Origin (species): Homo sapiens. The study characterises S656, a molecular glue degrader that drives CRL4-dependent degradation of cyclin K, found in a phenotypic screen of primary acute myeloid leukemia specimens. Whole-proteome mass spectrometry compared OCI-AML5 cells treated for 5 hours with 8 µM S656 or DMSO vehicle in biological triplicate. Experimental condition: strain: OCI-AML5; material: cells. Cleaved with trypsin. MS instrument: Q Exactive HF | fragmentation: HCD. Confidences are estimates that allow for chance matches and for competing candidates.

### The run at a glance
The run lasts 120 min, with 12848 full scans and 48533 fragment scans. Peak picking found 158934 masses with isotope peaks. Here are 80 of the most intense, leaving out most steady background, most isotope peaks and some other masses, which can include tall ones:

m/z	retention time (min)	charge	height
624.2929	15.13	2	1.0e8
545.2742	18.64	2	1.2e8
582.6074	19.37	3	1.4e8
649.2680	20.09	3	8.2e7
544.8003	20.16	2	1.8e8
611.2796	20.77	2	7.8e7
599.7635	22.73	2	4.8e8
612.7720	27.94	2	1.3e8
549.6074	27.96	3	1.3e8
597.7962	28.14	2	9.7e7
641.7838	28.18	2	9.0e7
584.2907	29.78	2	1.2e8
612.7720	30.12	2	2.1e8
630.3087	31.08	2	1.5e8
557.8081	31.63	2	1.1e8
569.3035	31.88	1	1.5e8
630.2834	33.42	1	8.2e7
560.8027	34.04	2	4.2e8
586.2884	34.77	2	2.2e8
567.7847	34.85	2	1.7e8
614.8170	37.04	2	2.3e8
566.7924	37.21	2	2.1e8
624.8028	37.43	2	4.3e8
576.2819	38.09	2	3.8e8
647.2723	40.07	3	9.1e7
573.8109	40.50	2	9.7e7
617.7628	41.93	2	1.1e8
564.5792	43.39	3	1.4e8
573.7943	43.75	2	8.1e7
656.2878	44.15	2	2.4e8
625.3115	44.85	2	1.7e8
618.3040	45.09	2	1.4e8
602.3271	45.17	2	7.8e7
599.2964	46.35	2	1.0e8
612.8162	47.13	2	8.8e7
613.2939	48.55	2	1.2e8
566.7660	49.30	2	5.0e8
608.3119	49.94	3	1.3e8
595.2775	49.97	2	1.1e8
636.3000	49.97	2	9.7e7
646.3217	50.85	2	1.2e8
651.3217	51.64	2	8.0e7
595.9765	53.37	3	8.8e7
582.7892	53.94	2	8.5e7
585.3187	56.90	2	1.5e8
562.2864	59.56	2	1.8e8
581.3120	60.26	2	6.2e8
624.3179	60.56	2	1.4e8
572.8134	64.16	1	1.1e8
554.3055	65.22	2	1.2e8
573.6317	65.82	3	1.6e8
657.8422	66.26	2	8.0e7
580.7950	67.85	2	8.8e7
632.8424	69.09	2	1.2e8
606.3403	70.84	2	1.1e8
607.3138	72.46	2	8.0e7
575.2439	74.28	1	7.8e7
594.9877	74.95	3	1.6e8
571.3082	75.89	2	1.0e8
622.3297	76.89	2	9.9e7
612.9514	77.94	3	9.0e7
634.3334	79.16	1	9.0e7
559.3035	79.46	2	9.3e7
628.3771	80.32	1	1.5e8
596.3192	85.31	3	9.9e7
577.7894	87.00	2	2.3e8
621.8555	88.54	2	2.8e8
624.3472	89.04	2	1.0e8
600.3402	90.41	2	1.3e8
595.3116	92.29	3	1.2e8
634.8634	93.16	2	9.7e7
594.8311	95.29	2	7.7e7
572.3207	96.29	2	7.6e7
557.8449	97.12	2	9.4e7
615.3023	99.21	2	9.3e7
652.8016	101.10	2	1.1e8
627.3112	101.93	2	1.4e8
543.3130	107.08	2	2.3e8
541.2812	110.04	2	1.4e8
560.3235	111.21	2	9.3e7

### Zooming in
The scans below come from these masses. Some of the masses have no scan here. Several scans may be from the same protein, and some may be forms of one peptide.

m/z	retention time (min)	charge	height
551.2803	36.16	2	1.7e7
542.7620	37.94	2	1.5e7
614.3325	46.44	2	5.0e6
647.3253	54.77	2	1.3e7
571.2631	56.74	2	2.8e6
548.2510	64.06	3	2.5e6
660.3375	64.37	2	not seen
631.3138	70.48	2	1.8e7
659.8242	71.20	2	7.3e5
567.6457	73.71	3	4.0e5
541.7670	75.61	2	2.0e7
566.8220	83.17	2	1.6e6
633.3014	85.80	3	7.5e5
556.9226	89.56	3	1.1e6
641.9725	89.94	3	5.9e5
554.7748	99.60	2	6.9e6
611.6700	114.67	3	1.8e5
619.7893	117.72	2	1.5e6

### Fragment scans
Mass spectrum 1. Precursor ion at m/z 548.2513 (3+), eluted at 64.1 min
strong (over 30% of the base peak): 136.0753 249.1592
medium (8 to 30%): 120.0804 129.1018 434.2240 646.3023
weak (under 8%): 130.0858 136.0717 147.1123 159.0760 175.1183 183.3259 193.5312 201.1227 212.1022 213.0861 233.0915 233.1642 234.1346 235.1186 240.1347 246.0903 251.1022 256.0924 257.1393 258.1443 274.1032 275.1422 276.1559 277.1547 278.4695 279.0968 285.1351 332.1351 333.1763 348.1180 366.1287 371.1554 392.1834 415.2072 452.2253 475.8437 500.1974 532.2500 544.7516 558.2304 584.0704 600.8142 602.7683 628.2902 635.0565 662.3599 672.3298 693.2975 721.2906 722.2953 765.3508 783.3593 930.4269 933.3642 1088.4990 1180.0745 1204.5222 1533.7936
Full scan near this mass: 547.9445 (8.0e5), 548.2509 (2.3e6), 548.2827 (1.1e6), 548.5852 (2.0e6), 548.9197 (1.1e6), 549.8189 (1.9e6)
Putative peptide: YIYDSAFHPDTGEK
Posterior probability: 0.99
Lower-ranked matches: none close
Peaks accounted for: 120.0804 F immonium; 129.1018 y1-H2O; 130.0858 y1-NH3; 136.0753 Y immonium; 147.1123 y1; 159.0760 internal-SA; 213.0861 internal-PD; 235.1186 internal-HP; 249.1592 a2; 251.1022 internal-YD-CO; 256.0924 internal-DSA-H2O; 257.1393 internal-FH-CO; 258.1443 y2-H2O; 274.1032 internal-DSA; 276.1559 y2; 277.1547 b2; 279.0968 internal-YD; 285.1351 internal-FH; 333.1763 y3; 348.1180 internal-YDS-H2O; 366.1287 internal-YDS; 371.1554 internal-PDTG; 392.1834 y7++; 434.2240 y4; 500.1974 internal-PDTGE; 544.7516 y10++; 628.2902 y6-H2O; 646.3023 y6; 765.3508 y7-H2O; 783.3593 y7; 930.4269 y8; 1088.4990 y10

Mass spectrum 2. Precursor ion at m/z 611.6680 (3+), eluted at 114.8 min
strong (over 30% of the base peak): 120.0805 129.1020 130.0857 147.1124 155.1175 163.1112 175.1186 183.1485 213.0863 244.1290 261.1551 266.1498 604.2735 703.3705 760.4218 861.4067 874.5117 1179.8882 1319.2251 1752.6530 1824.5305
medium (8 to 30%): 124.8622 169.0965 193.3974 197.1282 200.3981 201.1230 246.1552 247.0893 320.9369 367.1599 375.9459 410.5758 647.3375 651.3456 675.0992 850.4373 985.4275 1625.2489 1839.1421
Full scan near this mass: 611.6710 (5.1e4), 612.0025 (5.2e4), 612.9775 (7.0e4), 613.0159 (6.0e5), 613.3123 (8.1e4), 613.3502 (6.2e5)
Putative peptide: (+26)-KLYESLLVGSLPDMNK
Posterior probability: 0.35
Lower-ranked matches: none of these - 0.65
Peaks accounted for: 129.1020 y1-H2O; 130.0857 y1-NH3; 147.1124 y1; 155.1175 b1; 244.1290 y2-NH3; 261.1551 y2; 604.2735 y5; 647.3375 b5; 760.4218 b6; 861.4067 y8

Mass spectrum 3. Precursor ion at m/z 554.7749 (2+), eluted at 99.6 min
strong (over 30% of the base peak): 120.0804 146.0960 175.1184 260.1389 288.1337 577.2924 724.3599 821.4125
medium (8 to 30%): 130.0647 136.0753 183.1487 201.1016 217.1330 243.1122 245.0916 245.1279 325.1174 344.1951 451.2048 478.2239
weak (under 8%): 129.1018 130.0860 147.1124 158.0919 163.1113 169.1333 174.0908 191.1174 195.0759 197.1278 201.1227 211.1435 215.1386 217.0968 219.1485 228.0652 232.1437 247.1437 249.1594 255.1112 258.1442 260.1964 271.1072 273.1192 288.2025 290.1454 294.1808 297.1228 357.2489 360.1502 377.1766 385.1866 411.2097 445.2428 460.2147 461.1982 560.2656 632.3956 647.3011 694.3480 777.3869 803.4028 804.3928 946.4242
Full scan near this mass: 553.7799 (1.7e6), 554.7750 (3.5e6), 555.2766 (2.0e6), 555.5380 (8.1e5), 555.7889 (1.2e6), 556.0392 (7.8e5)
Putative peptide: (+26)-FNPFVTSDR
Posterior probability: 0.85
Lower-ranked matches: none of these - 0.15
Peaks accounted for: 120.0804 F immonium; 146.0960 a1; 158.0919 y1-NH3; 174.0908 b1; 175.1184 y1; 201.1227 internal-VT; 217.1330 internal-PF-CO; 219.1485 internal-FV-CO; 245.1279 internal-PF; 247.1437 internal-FV; 260.1389 a2; 271.1072 b2-NH3; 273.1192 y2-NH3; 288.1337 b2; 290.1454 y2; 344.1951 internal-PFV; 360.1502 y3-NH3; 377.1766 y3; 385.1866 b3; 411.2097 y7++; 445.2428 internal-PFVT; 460.2147 y4-H2O; 461.1982 y4-NH3; 478.2239 y4; 560.2656 y5-NH3; 577.2924 y5; 647.3011 internal-PFVTSD; 724.3599 y6; 803.4028 y7-H2O; 804.3928 y7-NH3; 821.4125 y7

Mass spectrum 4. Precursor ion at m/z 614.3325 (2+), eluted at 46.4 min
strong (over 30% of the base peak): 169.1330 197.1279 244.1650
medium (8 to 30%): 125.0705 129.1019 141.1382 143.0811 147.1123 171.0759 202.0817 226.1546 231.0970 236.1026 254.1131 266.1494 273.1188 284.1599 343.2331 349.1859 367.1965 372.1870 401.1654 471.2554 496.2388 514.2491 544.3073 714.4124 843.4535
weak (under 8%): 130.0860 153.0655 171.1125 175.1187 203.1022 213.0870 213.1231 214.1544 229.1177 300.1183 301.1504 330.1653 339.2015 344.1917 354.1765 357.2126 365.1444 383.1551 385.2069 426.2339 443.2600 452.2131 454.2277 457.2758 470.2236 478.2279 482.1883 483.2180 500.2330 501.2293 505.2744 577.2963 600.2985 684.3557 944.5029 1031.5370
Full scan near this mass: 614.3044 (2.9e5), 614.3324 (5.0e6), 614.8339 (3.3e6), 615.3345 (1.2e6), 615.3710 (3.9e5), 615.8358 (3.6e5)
Putative peptide: (+26)-LGSTEVASNVPK
Posterior probability: 0.90
Lower-ranked matches: none close
Peaks accounted for: 129.1019 y1-H2O; 130.0860 y1-NH3; 147.1123 y1; 169.1330 a2; 171.1125 internal-VA; 197.1279 b2; 202.0817 internal-SN; 203.1022 internal-TE-CO; 213.0870 internal-TE-H2O; 226.1546 y2-H2O; 229.1177 internal-EV; 231.0970 internal-TE; 244.1650 y2; 266.1494 b3-H2O; 273.1188 internal-ASN; 284.1599 b3; 301.1504 internal-SNV; 330.1653 internal-TEV; 343.2331 y3; 357.2126 a4; 367.1965 b4-H2O; 372.1870 internal-VASN; 385.2069 b4; 457.2758 y4; 496.2388 b5-H2O; 514.2491 b5; 544.3073 y5; 684.3557 b7; 714.4124 y7; 843.4535 y8; 944.5029 y9; 1031.5370 y10

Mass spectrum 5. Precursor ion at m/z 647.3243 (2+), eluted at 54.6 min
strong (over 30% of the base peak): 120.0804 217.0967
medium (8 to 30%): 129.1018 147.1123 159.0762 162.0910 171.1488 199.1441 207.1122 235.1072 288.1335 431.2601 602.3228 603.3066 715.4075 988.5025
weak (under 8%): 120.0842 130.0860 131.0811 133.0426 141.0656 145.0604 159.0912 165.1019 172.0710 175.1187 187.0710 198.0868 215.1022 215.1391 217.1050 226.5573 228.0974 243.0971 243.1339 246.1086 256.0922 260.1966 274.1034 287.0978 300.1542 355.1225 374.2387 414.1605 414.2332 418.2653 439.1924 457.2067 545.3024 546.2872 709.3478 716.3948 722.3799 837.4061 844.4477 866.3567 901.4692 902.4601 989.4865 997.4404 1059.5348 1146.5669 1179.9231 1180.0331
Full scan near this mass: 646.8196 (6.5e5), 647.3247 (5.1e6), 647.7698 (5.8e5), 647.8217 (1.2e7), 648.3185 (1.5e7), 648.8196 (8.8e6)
Putative peptide: FSASGELGNGNIK
Posterior probability: 0.99
Lower-ranked matches: none close
Peaks accounted for: 120.0804 F immonium; 129.1018 y1-H2O; 130.0860 y1-NH3; 131.0811 internal-SA-CO; 141.0656 internal-SA-H2O; 145.0604 internal-SG; 147.1123 y1; 159.0762 internal-SA; 172.0710 internal-GN; 187.0710 internal-GE; 207.1122 a2; 215.1391 internal-EL-CO; 217.0967 b2-H2O; 228.0974 internal-SAS-H2O; 235.1072 b2; 243.1339 internal-EL; 246.1086 internal-SAS; 256.0922 internal-SGE-H2O; 260.1966 y2; 274.1034 internal-SGE; 288.1335 b3-H2O; 300.1542 internal-GEL; 374.2387 y3; 414.2332 y4-NH3; 431.2601 y4; 545.3024 y5; 602.3228 y6; 715.4075 y7; 844.4477 y8; 901.4692 y9; 988.5025 y10; 1059.5348 y11; 1146.5669 y12

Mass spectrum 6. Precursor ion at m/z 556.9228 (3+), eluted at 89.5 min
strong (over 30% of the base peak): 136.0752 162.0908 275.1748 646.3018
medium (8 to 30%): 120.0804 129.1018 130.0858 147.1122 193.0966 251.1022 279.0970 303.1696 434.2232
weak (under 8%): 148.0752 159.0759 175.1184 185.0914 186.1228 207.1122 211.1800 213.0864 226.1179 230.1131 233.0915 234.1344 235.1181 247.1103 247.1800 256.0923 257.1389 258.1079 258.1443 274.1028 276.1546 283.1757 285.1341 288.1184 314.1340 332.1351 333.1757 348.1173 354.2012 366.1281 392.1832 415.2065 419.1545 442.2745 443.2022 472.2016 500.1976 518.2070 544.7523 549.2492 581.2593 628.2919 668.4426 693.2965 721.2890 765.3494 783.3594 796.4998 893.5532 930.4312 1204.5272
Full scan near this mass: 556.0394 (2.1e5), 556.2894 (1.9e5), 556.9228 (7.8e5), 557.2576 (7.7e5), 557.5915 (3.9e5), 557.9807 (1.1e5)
Relative to scan 1, the neutral mass is about 26.01 Da heavier. Recurring here: scan 1's y2, y3, y4, y6, y7, y7++, y8 and y10++. Moved by the same mass: scan 1's b2 to 303.1696.
Putative peptide: (+26)-YIYDSAFHPDTGEK
Posterior probability: 0.90
Lower-ranked matches: none close
Peaks accounted for: 120.0804 F immonium; 129.1018 y1-H2O; 130.0858 y1-NH3; 136.0752 Y immonium; 147.1122 y1; 159.0759 internal-SA; 162.0908 a1; 185.0914 internal-PD-CO; 213.0864 internal-PD; 235.1181 internal-HP; 251.1022 internal-YD-CO; 256.0923 internal-DSA-H2O; 257.1389 internal-FH-CO; 258.1443 y2-H2O; 274.1028 internal-DSA; 275.1748 a2; 276.1546 y2; 279.0970 internal-YD; 285.1341 internal-FH; 288.1184 internal-TGE; 303.1696 b2; 314.1340 internal-PDT; 333.1757 y3; 348.1173 internal-YDS-H2O; 366.1281 internal-YDS; 392.1832 y7++; 434.2232 y4; 443.2022 internal-SAFH; 500.1976 internal-PDTGE; 544.7523 y10++; 549.2492 y5; 581.2593 b4; 628.2919 y6-H2O; 646.3018 y6; 765.3494 y7-H2O; 783.3594 y7; 930.4312 y8

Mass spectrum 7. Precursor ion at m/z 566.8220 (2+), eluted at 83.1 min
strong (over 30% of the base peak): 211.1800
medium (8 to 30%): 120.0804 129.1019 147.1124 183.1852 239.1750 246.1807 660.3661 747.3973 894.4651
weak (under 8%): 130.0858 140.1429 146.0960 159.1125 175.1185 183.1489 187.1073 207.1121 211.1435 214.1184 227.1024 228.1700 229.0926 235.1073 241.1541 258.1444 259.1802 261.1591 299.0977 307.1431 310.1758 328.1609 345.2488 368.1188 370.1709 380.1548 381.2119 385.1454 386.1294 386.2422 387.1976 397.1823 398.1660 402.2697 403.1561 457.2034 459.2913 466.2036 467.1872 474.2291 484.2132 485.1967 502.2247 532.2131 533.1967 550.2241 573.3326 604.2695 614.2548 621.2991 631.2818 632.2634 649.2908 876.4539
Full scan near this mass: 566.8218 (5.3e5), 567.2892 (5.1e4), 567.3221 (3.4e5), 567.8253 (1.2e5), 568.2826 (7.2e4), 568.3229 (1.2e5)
Putative peptide: (+26)-VLFSSNGGVVK
Posterior probability: 0.80
Lower-ranked matches: none of these - 0.20
Peaks accounted for: 120.0804 F immonium; 129.1019 y1-H2O; 130.0858 y1-NH3; 147.1124 y1; 207.1121 internal-FS-CO; 211.1800 a2; 214.1184 internal-GGV; 228.1700 y2-H2O; 229.0926 internal-NGG; 235.1073 internal-FS; 239.1750 b2; 246.1807 y2; 261.1591 internal-LF; 328.1609 internal-NGGV; 345.2488 y3; 386.2422 b3; 402.2697 y4; 459.2913 y5; 573.3326 y6; 660.3661 y7; 747.3973 y8; 876.4539 y9-H2O; 894.4651 y9

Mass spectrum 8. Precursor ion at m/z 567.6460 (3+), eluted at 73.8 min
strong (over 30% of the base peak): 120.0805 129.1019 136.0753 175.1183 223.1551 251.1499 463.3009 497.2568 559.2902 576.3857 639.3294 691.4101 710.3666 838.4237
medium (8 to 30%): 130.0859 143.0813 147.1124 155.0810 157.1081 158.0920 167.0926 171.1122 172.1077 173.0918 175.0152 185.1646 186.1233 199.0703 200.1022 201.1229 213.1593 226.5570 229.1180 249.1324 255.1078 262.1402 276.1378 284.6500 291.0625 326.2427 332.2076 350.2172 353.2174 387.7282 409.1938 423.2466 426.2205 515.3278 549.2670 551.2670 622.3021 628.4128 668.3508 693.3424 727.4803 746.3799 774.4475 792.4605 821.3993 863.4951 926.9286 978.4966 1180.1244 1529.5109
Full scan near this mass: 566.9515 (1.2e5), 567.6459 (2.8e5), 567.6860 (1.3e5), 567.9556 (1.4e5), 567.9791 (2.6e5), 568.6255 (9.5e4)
Putative peptide: HLVLLDTAQAAAAGH(cam)R
Posterior probability: 0.75
Lower-ranked matches: none of these - 0.25
Peaks accounted for: 143.0813 internal-AA; 155.0810 internal-TA-H2O; 157.1081 y1-H2O; 158.0920 y1-NH3; 172.1077 internal-AQ-CO; 173.0918 internal-TA; 175.1183 y1; 185.1646 internal-LV-CO; 200.1022 internal-AQ; 201.1229 internal-LD-CO; 213.1593 internal-LV; 223.1551 a2; 229.1180 internal-LD; 249.1324 y4++; 251.1499 b2; 276.1378 y5-NH3++; 284.6500 y5++; 326.2427 internal-LVL; 332.2076 b3-H2O; 350.2172 b3; 387.7282 b7-H2O++; 409.1938 y3-NH3; 423.2466 b8-H2O++; 426.2205 y3; 463.3009 b4; 497.2568 y4; 551.2670 y5-NH3; 576.3857 b5; 622.3021 y6-NH3; 639.3294 y6; 691.4101 b6; 693.3424 y7-NH3; 710.3666 y7; 774.4475 b7-H2O; 792.4605 b7; 821.3993 y8-NH3; 838.4237 y8; 863.4951 b8

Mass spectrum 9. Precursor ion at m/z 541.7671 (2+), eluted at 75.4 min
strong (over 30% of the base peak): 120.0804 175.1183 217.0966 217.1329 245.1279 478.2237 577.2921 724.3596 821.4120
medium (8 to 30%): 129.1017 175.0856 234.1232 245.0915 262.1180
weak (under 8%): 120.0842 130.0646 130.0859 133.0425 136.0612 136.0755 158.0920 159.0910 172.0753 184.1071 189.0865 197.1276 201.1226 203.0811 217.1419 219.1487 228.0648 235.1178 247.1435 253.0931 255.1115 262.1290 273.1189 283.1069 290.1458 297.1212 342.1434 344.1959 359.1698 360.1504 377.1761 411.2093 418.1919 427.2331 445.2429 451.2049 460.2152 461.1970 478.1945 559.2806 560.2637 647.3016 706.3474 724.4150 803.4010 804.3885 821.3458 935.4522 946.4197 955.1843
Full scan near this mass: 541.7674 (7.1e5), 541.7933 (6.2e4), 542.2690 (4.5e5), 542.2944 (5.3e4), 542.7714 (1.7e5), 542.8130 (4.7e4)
Against scan 3, this peptide measures about 26.02 Da lighter. Recurring here: that scan's y1, y2, y3, y4, y5, y6, y7 and y7++. Moved by the same mass: scan 3's b2 to 262.1180, b3 to 359.1698.
Putative peptide: FNPFVTSDR
Posterior probability: 0.99
Lower-ranked matches: none close
Peaks accounted for: 120.0804 F immonium; 158.0920 y1-NH3; 175.1183 y1; 189.0865 internal-TS; 201.1226 internal-VT; 217.1329 internal-PF-CO; 219.1487 internal-FV-CO; 234.1232 a2; 245.0915 b2-NH3; 245.1279 internal-PF; 247.1435 internal-FV; 262.1180 b2; 273.1189 y2-NH3; 290.1458 y2; 342.1434 b3-NH3; 344.1959 internal-PFV; 359.1698 b3; 360.1504 y3-NH3; 377.1761 y3; 411.2093 y7++; 445.2429 internal-PFVT; 460.2152 y4-H2O; 461.1970 y4-NH3; 478.2237 y4; 559.2806 y5-H2O; 560.2637 y5-NH3; 577.2921 y5; 647.3016 internal-PFVTSD; 706.3474 b6; 724.3596 y6; 803.4010 y7-H2O; 804.3885 y7-NH3; 821.4120 y7; 935.4522 y8

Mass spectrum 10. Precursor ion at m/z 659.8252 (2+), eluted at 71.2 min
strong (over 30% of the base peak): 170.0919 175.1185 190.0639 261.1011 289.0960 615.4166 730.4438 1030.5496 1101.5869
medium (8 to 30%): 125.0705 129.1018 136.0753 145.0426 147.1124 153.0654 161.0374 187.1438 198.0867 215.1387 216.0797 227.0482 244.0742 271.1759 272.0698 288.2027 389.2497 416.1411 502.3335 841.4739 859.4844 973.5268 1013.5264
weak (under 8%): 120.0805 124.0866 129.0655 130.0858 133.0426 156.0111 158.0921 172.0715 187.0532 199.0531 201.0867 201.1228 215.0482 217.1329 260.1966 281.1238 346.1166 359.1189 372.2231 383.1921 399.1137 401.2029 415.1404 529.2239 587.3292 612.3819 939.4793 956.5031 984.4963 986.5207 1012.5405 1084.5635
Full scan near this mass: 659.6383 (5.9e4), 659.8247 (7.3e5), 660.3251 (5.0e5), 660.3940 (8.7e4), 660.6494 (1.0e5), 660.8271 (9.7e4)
Putative peptide: (cam)-C(cam)AGNEDIITLR
Posterior probability: 0.75
Lower-ranked matches: none of these - 0.25
Peaks accounted for: 129.0655 internal-AG; 133.0426 C(cam) immonium; 158.0921 y1-NH3; 172.0715 internal-GN; 175.1185 y1; 187.1438 internal-IT-CO; 190.0639 a1; 215.1387 internal-IT; 261.1011 a2; 271.1759 y2-NH3; 288.2027 y2; 289.0960 b2; 346.1166 b3; 359.1189 internal-NED; 372.2231 y3-NH3; 389.2497 y3; 416.1411 internal-GNED; 502.3335 y4; 615.4166 y5; 730.4438 y6; 841.4739 y7-H2O; 859.4844 y7; 956.5031 y8-NH3; 973.5268 y8; 1012.5405 y9-H2O; 1013.5264 y9-NH3; 1030.5496 y9; 1084.5635 y10-NH3; 1101.5869 y10

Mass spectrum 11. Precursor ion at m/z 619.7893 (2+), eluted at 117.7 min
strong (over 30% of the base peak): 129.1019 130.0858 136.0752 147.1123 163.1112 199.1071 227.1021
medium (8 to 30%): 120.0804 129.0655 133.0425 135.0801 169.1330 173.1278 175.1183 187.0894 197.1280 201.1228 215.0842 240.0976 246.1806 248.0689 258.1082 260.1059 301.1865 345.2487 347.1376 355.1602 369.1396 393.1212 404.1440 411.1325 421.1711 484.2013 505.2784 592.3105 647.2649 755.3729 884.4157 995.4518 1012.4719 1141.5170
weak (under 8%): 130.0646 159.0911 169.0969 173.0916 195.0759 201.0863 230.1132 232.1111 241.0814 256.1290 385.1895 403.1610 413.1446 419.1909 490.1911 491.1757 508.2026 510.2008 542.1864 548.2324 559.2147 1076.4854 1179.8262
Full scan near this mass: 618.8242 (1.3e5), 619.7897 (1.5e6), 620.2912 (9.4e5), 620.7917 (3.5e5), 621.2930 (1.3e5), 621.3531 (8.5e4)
Putative peptide: PEQEYSC(cam)VVK
Posterior probability: 0.99
Lower-ranked matches: none close
Peaks accounted for: 129.1019 y1-H2O; 130.0858 y1-NH3; 133.0425 C(cam) immonium; 136.0752 Y immonium; 147.1123 y1; 199.1071 a2; 227.1021 b2; 230.1132 internal-EQ-CO; 232.1111 internal-C(cam)V-CO; 240.0976 internal-EQ-H2O; 246.1806 y2; 248.0689 internal-SC(cam); 258.1082 internal-EQ; 260.1059 internal-C(cam)V; 345.2487 y3; 347.1376 internal-SC(cam)V; 355.1602 b3; 393.1212 internal-YSC(cam)-H2O; 403.1610 internal-QEY-H2O; 411.1325 internal-YSC(cam); 421.1711 internal-QEY; 484.2013 b4; 505.2784 y4; 508.2026 internal-QEYS; 510.2008 internal-YSC(cam)V; 592.3105 y5; 647.2649 b5; 755.3729 y6; 884.4157 y7; 995.4518 y8-NH3; 1012.4719 y8; 1141.5170 y9

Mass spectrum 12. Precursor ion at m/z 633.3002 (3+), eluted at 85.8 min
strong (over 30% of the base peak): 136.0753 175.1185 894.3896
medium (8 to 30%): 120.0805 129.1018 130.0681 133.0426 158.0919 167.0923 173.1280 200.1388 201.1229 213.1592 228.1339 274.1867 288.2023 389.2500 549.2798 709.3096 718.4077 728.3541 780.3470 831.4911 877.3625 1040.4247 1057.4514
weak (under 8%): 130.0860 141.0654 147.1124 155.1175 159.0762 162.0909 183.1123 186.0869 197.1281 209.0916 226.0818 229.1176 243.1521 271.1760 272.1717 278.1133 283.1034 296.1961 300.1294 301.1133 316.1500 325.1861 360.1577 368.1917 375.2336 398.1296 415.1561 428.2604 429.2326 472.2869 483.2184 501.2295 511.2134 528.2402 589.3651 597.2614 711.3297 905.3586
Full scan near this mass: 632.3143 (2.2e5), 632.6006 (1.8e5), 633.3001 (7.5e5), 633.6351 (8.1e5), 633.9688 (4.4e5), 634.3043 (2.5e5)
Putative peptide: LSLDGQNIYNAC(cam)C(cam)TLR
Posterior probability: 0.99
Lower-ranked matches: none close
Peaks accounted for: 133.0426 C(cam) immonium; 136.0753 Y immonium; 158.0919 y1-NH3; 173.1280 a2; 175.1185 y1; 183.1123 b2-H2O; 186.0869 internal-GQ; 200.1388 internal-NI-CO; 201.1229 b2; 228.1339 internal-NI; 229.1176 internal-LD; 271.1760 y2-NH3; 278.1133 internal-YN; 288.2023 y2; 296.1961 b3-H2O; 300.1294 internal-GQN; 301.1133 internal-DGQ; 316.1500 internal-SLD; 389.2500 y3; 415.1561 internal-DGQN; 429.2326 b4; 549.2798 y4; 709.3096 y5; 711.3297 b7-NH3; 728.3541 b7; 780.3470 y6; 877.3625 y7-NH3; 894.3896 y7; 1040.4247 y8-NH3; 1057.4514 y8

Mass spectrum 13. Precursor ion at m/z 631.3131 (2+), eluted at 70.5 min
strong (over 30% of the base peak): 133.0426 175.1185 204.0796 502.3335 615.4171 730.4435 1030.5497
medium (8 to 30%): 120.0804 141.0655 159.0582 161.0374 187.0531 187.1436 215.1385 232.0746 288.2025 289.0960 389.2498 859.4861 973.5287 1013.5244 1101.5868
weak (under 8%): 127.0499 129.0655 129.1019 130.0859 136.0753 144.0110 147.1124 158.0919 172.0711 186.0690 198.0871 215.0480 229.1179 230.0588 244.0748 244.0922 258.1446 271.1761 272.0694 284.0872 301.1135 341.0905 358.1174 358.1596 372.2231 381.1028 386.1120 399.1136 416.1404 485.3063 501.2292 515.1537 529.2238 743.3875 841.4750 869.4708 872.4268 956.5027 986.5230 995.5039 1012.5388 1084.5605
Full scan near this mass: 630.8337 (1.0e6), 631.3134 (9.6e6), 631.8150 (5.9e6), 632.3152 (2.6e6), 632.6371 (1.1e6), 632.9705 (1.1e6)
Putative peptide: C(cam)AGNEDIITLR
Posterior probability: 0.99
Lower-ranked matches: none close
Peaks accounted for: 129.0655 internal-AG; 133.0426 a1; 158.0919 y1-NH3; 172.0711 internal-GN; 175.1185 y1; 187.1436 internal-IT-CO; 204.0796 a2; 215.1385 internal-IT; 229.1179 internal-DI; 232.0746 b2; 244.0922 internal-NE; 271.1761 y2-NH3; 288.2025 y2; 289.0960 b3; 301.1135 internal-GNE; 358.1596 internal-EDI; 372.2231 y3-NH3; 386.1120 b4-NH3; 389.2498 y3; 416.1404 internal-GNED; 485.3063 y4-NH3; 502.3335 y4; 515.1537 b5-NH3; 615.4171 y5; 730.4435 y6; 841.4750 y7-H2O; 859.4861 y7; 956.5027 y8-NH3; 973.5287 y8; 1012.5388 y9-H2O; 1013.5244 y9-NH3; 1030.5497 y9; 1084.5605 y10-NH3; 1101.5868 y10

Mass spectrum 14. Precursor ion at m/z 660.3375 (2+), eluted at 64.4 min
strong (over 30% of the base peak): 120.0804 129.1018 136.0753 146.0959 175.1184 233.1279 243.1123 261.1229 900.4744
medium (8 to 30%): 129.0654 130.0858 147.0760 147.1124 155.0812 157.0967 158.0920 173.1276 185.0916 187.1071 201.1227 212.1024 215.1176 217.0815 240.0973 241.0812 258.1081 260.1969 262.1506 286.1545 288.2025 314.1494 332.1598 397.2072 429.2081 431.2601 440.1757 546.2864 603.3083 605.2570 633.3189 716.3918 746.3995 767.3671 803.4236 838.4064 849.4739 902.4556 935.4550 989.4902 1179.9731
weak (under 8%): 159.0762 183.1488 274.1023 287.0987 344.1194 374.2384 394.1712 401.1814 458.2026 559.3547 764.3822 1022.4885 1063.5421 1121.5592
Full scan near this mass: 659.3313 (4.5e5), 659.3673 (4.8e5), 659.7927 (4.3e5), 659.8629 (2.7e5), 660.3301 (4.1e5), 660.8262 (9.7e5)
Compared with scan 5, this peptide measures about 26.03 Da heavier. Recurring here: scan 5's y1, y2, y3 and y4.
Putative peptide: (+26)-FSASGELGNGNIK
Posterior probability: 0.85
Lower-ranked matches: none of these - 0.15
Peaks accounted for: 120.0804 F immonium; 129.1018 y1-H2O; 130.0858 y1-NH3; 146.0959 a1; 147.1124 y1; 233.1279 a2; 243.1123 b2-H2O; 260.1969 y2; 261.1229 b2; 274.1023 internal-SGE; 314.1494 b3-H2O; 332.1598 b3; 374.2384 y3; 401.1814 b4-H2O; 431.2601 y4; 458.2026 b5-H2O; 605.2570 b6

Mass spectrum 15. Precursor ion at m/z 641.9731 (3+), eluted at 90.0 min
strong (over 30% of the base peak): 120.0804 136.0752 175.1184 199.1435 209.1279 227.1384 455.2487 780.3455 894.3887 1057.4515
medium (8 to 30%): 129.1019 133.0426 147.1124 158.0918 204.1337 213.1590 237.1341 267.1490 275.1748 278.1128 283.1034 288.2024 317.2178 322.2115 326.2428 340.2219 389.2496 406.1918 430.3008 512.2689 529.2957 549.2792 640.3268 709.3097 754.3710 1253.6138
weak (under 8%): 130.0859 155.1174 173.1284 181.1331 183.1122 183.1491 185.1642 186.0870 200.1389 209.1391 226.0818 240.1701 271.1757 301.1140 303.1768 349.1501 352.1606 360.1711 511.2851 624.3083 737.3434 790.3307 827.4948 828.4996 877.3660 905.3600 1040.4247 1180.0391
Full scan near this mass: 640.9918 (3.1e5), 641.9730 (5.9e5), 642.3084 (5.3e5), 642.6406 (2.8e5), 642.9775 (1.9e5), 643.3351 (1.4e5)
Compared with scan 12, this peptide measures about 26.02 Da heavier. Shared peaks include scan 12's y1, y2, y3, y4, y5, y6, y7 and y8. Shifted by that mass: that scan's b2 to 227.1384, b4 to 455.2487, b7 to 754.3710.
Putative peptide: (+26)-LSLDGQNIYNAC(cam)C(cam)TLR
Posterior probability: 0.90
Lower-ranked matches: none close
Peaks accounted for: 133.0426 C(cam) immonium; 136.0752 Y immonium; 158.0918 y1-NH3; 175.1184 y1; 186.0870 internal-GQ; 199.1435 a2; 209.1279 b2-H2O; 227.1384 b2; 271.1757 y2-NH3; 278.1128 internal-YN; 288.2024 y2; 301.1140 internal-DGQ; 322.2115 b3-H2O; 340.2219 b3; 349.1501 internal-YNA; 389.2496 y3; 455.2487 b4; 512.2689 b5; 549.2792 y4; 640.3268 b6; 709.3097 y5; 737.3434 b7-NH3; 754.3710 b7; 780.3455 y6; 877.3660 y7-NH3; 894.3887 y7; 1040.4247 y8-NH3; 1057.4515 y8

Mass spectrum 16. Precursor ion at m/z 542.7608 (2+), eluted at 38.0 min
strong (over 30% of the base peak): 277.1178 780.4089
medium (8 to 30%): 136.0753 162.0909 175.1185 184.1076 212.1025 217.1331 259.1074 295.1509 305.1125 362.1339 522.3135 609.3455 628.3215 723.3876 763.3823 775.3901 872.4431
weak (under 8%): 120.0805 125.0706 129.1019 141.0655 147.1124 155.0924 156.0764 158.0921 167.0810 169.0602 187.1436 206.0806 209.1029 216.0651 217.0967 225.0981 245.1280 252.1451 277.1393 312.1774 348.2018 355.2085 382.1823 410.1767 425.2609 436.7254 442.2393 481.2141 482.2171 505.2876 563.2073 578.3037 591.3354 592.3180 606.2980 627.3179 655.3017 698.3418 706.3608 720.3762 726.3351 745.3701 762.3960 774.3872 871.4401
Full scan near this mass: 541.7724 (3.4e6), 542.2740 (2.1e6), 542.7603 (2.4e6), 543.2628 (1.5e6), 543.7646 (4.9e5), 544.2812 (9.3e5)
Putative peptide: (+26)-DYGNSPLHR
Posterior probability: 0.85
Lower-ranked matches: none of these - 0.15
Peaks accounted for: 136.0753 Y immonium; 158.0921 y1-NH3; 175.1185 y1; 277.1178 a2; 295.1509 y2-NH3; 305.1125 b2; 312.1774 y2; 348.2018 internal-PLH; 362.1339 b3; 425.2609 y3; 505.2876 y4-NH3; 522.3135 y4; 563.2073 b5; 591.3354 y5-H2O; 592.3180 y5-NH3; 609.3455 y5; 706.3608 y6-NH3; 723.3876 y6; 762.3960 y7-H2O; 763.3823 y7-NH3; 780.4089 y7

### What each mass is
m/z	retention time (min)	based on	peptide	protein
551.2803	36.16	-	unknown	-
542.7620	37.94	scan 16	(+26)-DYGNSPLHR	PTBP1
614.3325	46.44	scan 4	(+26)-LGSTEVASNVPK	YTHDF2
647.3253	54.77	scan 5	FSASGELGNGNIK	PCNA
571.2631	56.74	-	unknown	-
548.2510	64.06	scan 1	YIYDSAFHPDTGEK	SFXN1
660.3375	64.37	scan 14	(+26)-FSASGELGNGNIK	PCNA
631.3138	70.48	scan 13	C(cam)AGNEDIITLR	PCNA
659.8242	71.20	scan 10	(cam)-C(cam)AGNEDIITLR (uncertain)	PCNA, if the peptide is right
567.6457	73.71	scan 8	HLVLLDTAQAAAAGH(cam)R (uncertain)	MAN2B1, if the peptide is right
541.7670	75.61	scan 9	FNPFVTSDR	RPL26L1 (or a close relative)
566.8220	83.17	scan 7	(+26)-VLFSSNGGVVK (uncertain)	PTBP1, if the peptide is right
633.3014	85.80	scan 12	LSLDGQNIYNAC(cam)C(cam)TLR	PTBP1
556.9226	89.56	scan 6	(+26)-YIYDSAFHPDTGEK	SFXN1
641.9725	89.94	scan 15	(+26)-LSLDGQNIYNAC(cam)C(cam)TLR	PTBP1
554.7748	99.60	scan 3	(+26)-FNPFVTSDR	RPL26L1 (or a close relative)
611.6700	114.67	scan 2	(+26)-KLYESLLVGSLPDMNK (only a guess)	GYS1, if the peptide is right
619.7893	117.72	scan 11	PEQEYSC(cam)VVK	PCNA

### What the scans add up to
- Scans 5, 11, 13 and 14: 3 peptides of Proliferating cell nuclear antigen (PCNA, P12004). These scans cover residues 81-91, 129-138 and 169-181 of its 261 residues. Scan 10 may belong here too.
- Scans 12, 15 and 16: 2 peptides of Polypyrimidine tract-binding protein 1 (PTBP1, P26599). These scans cover residues 239-254 and 455-463 of its 557 residues. Scan 7 may belong here too.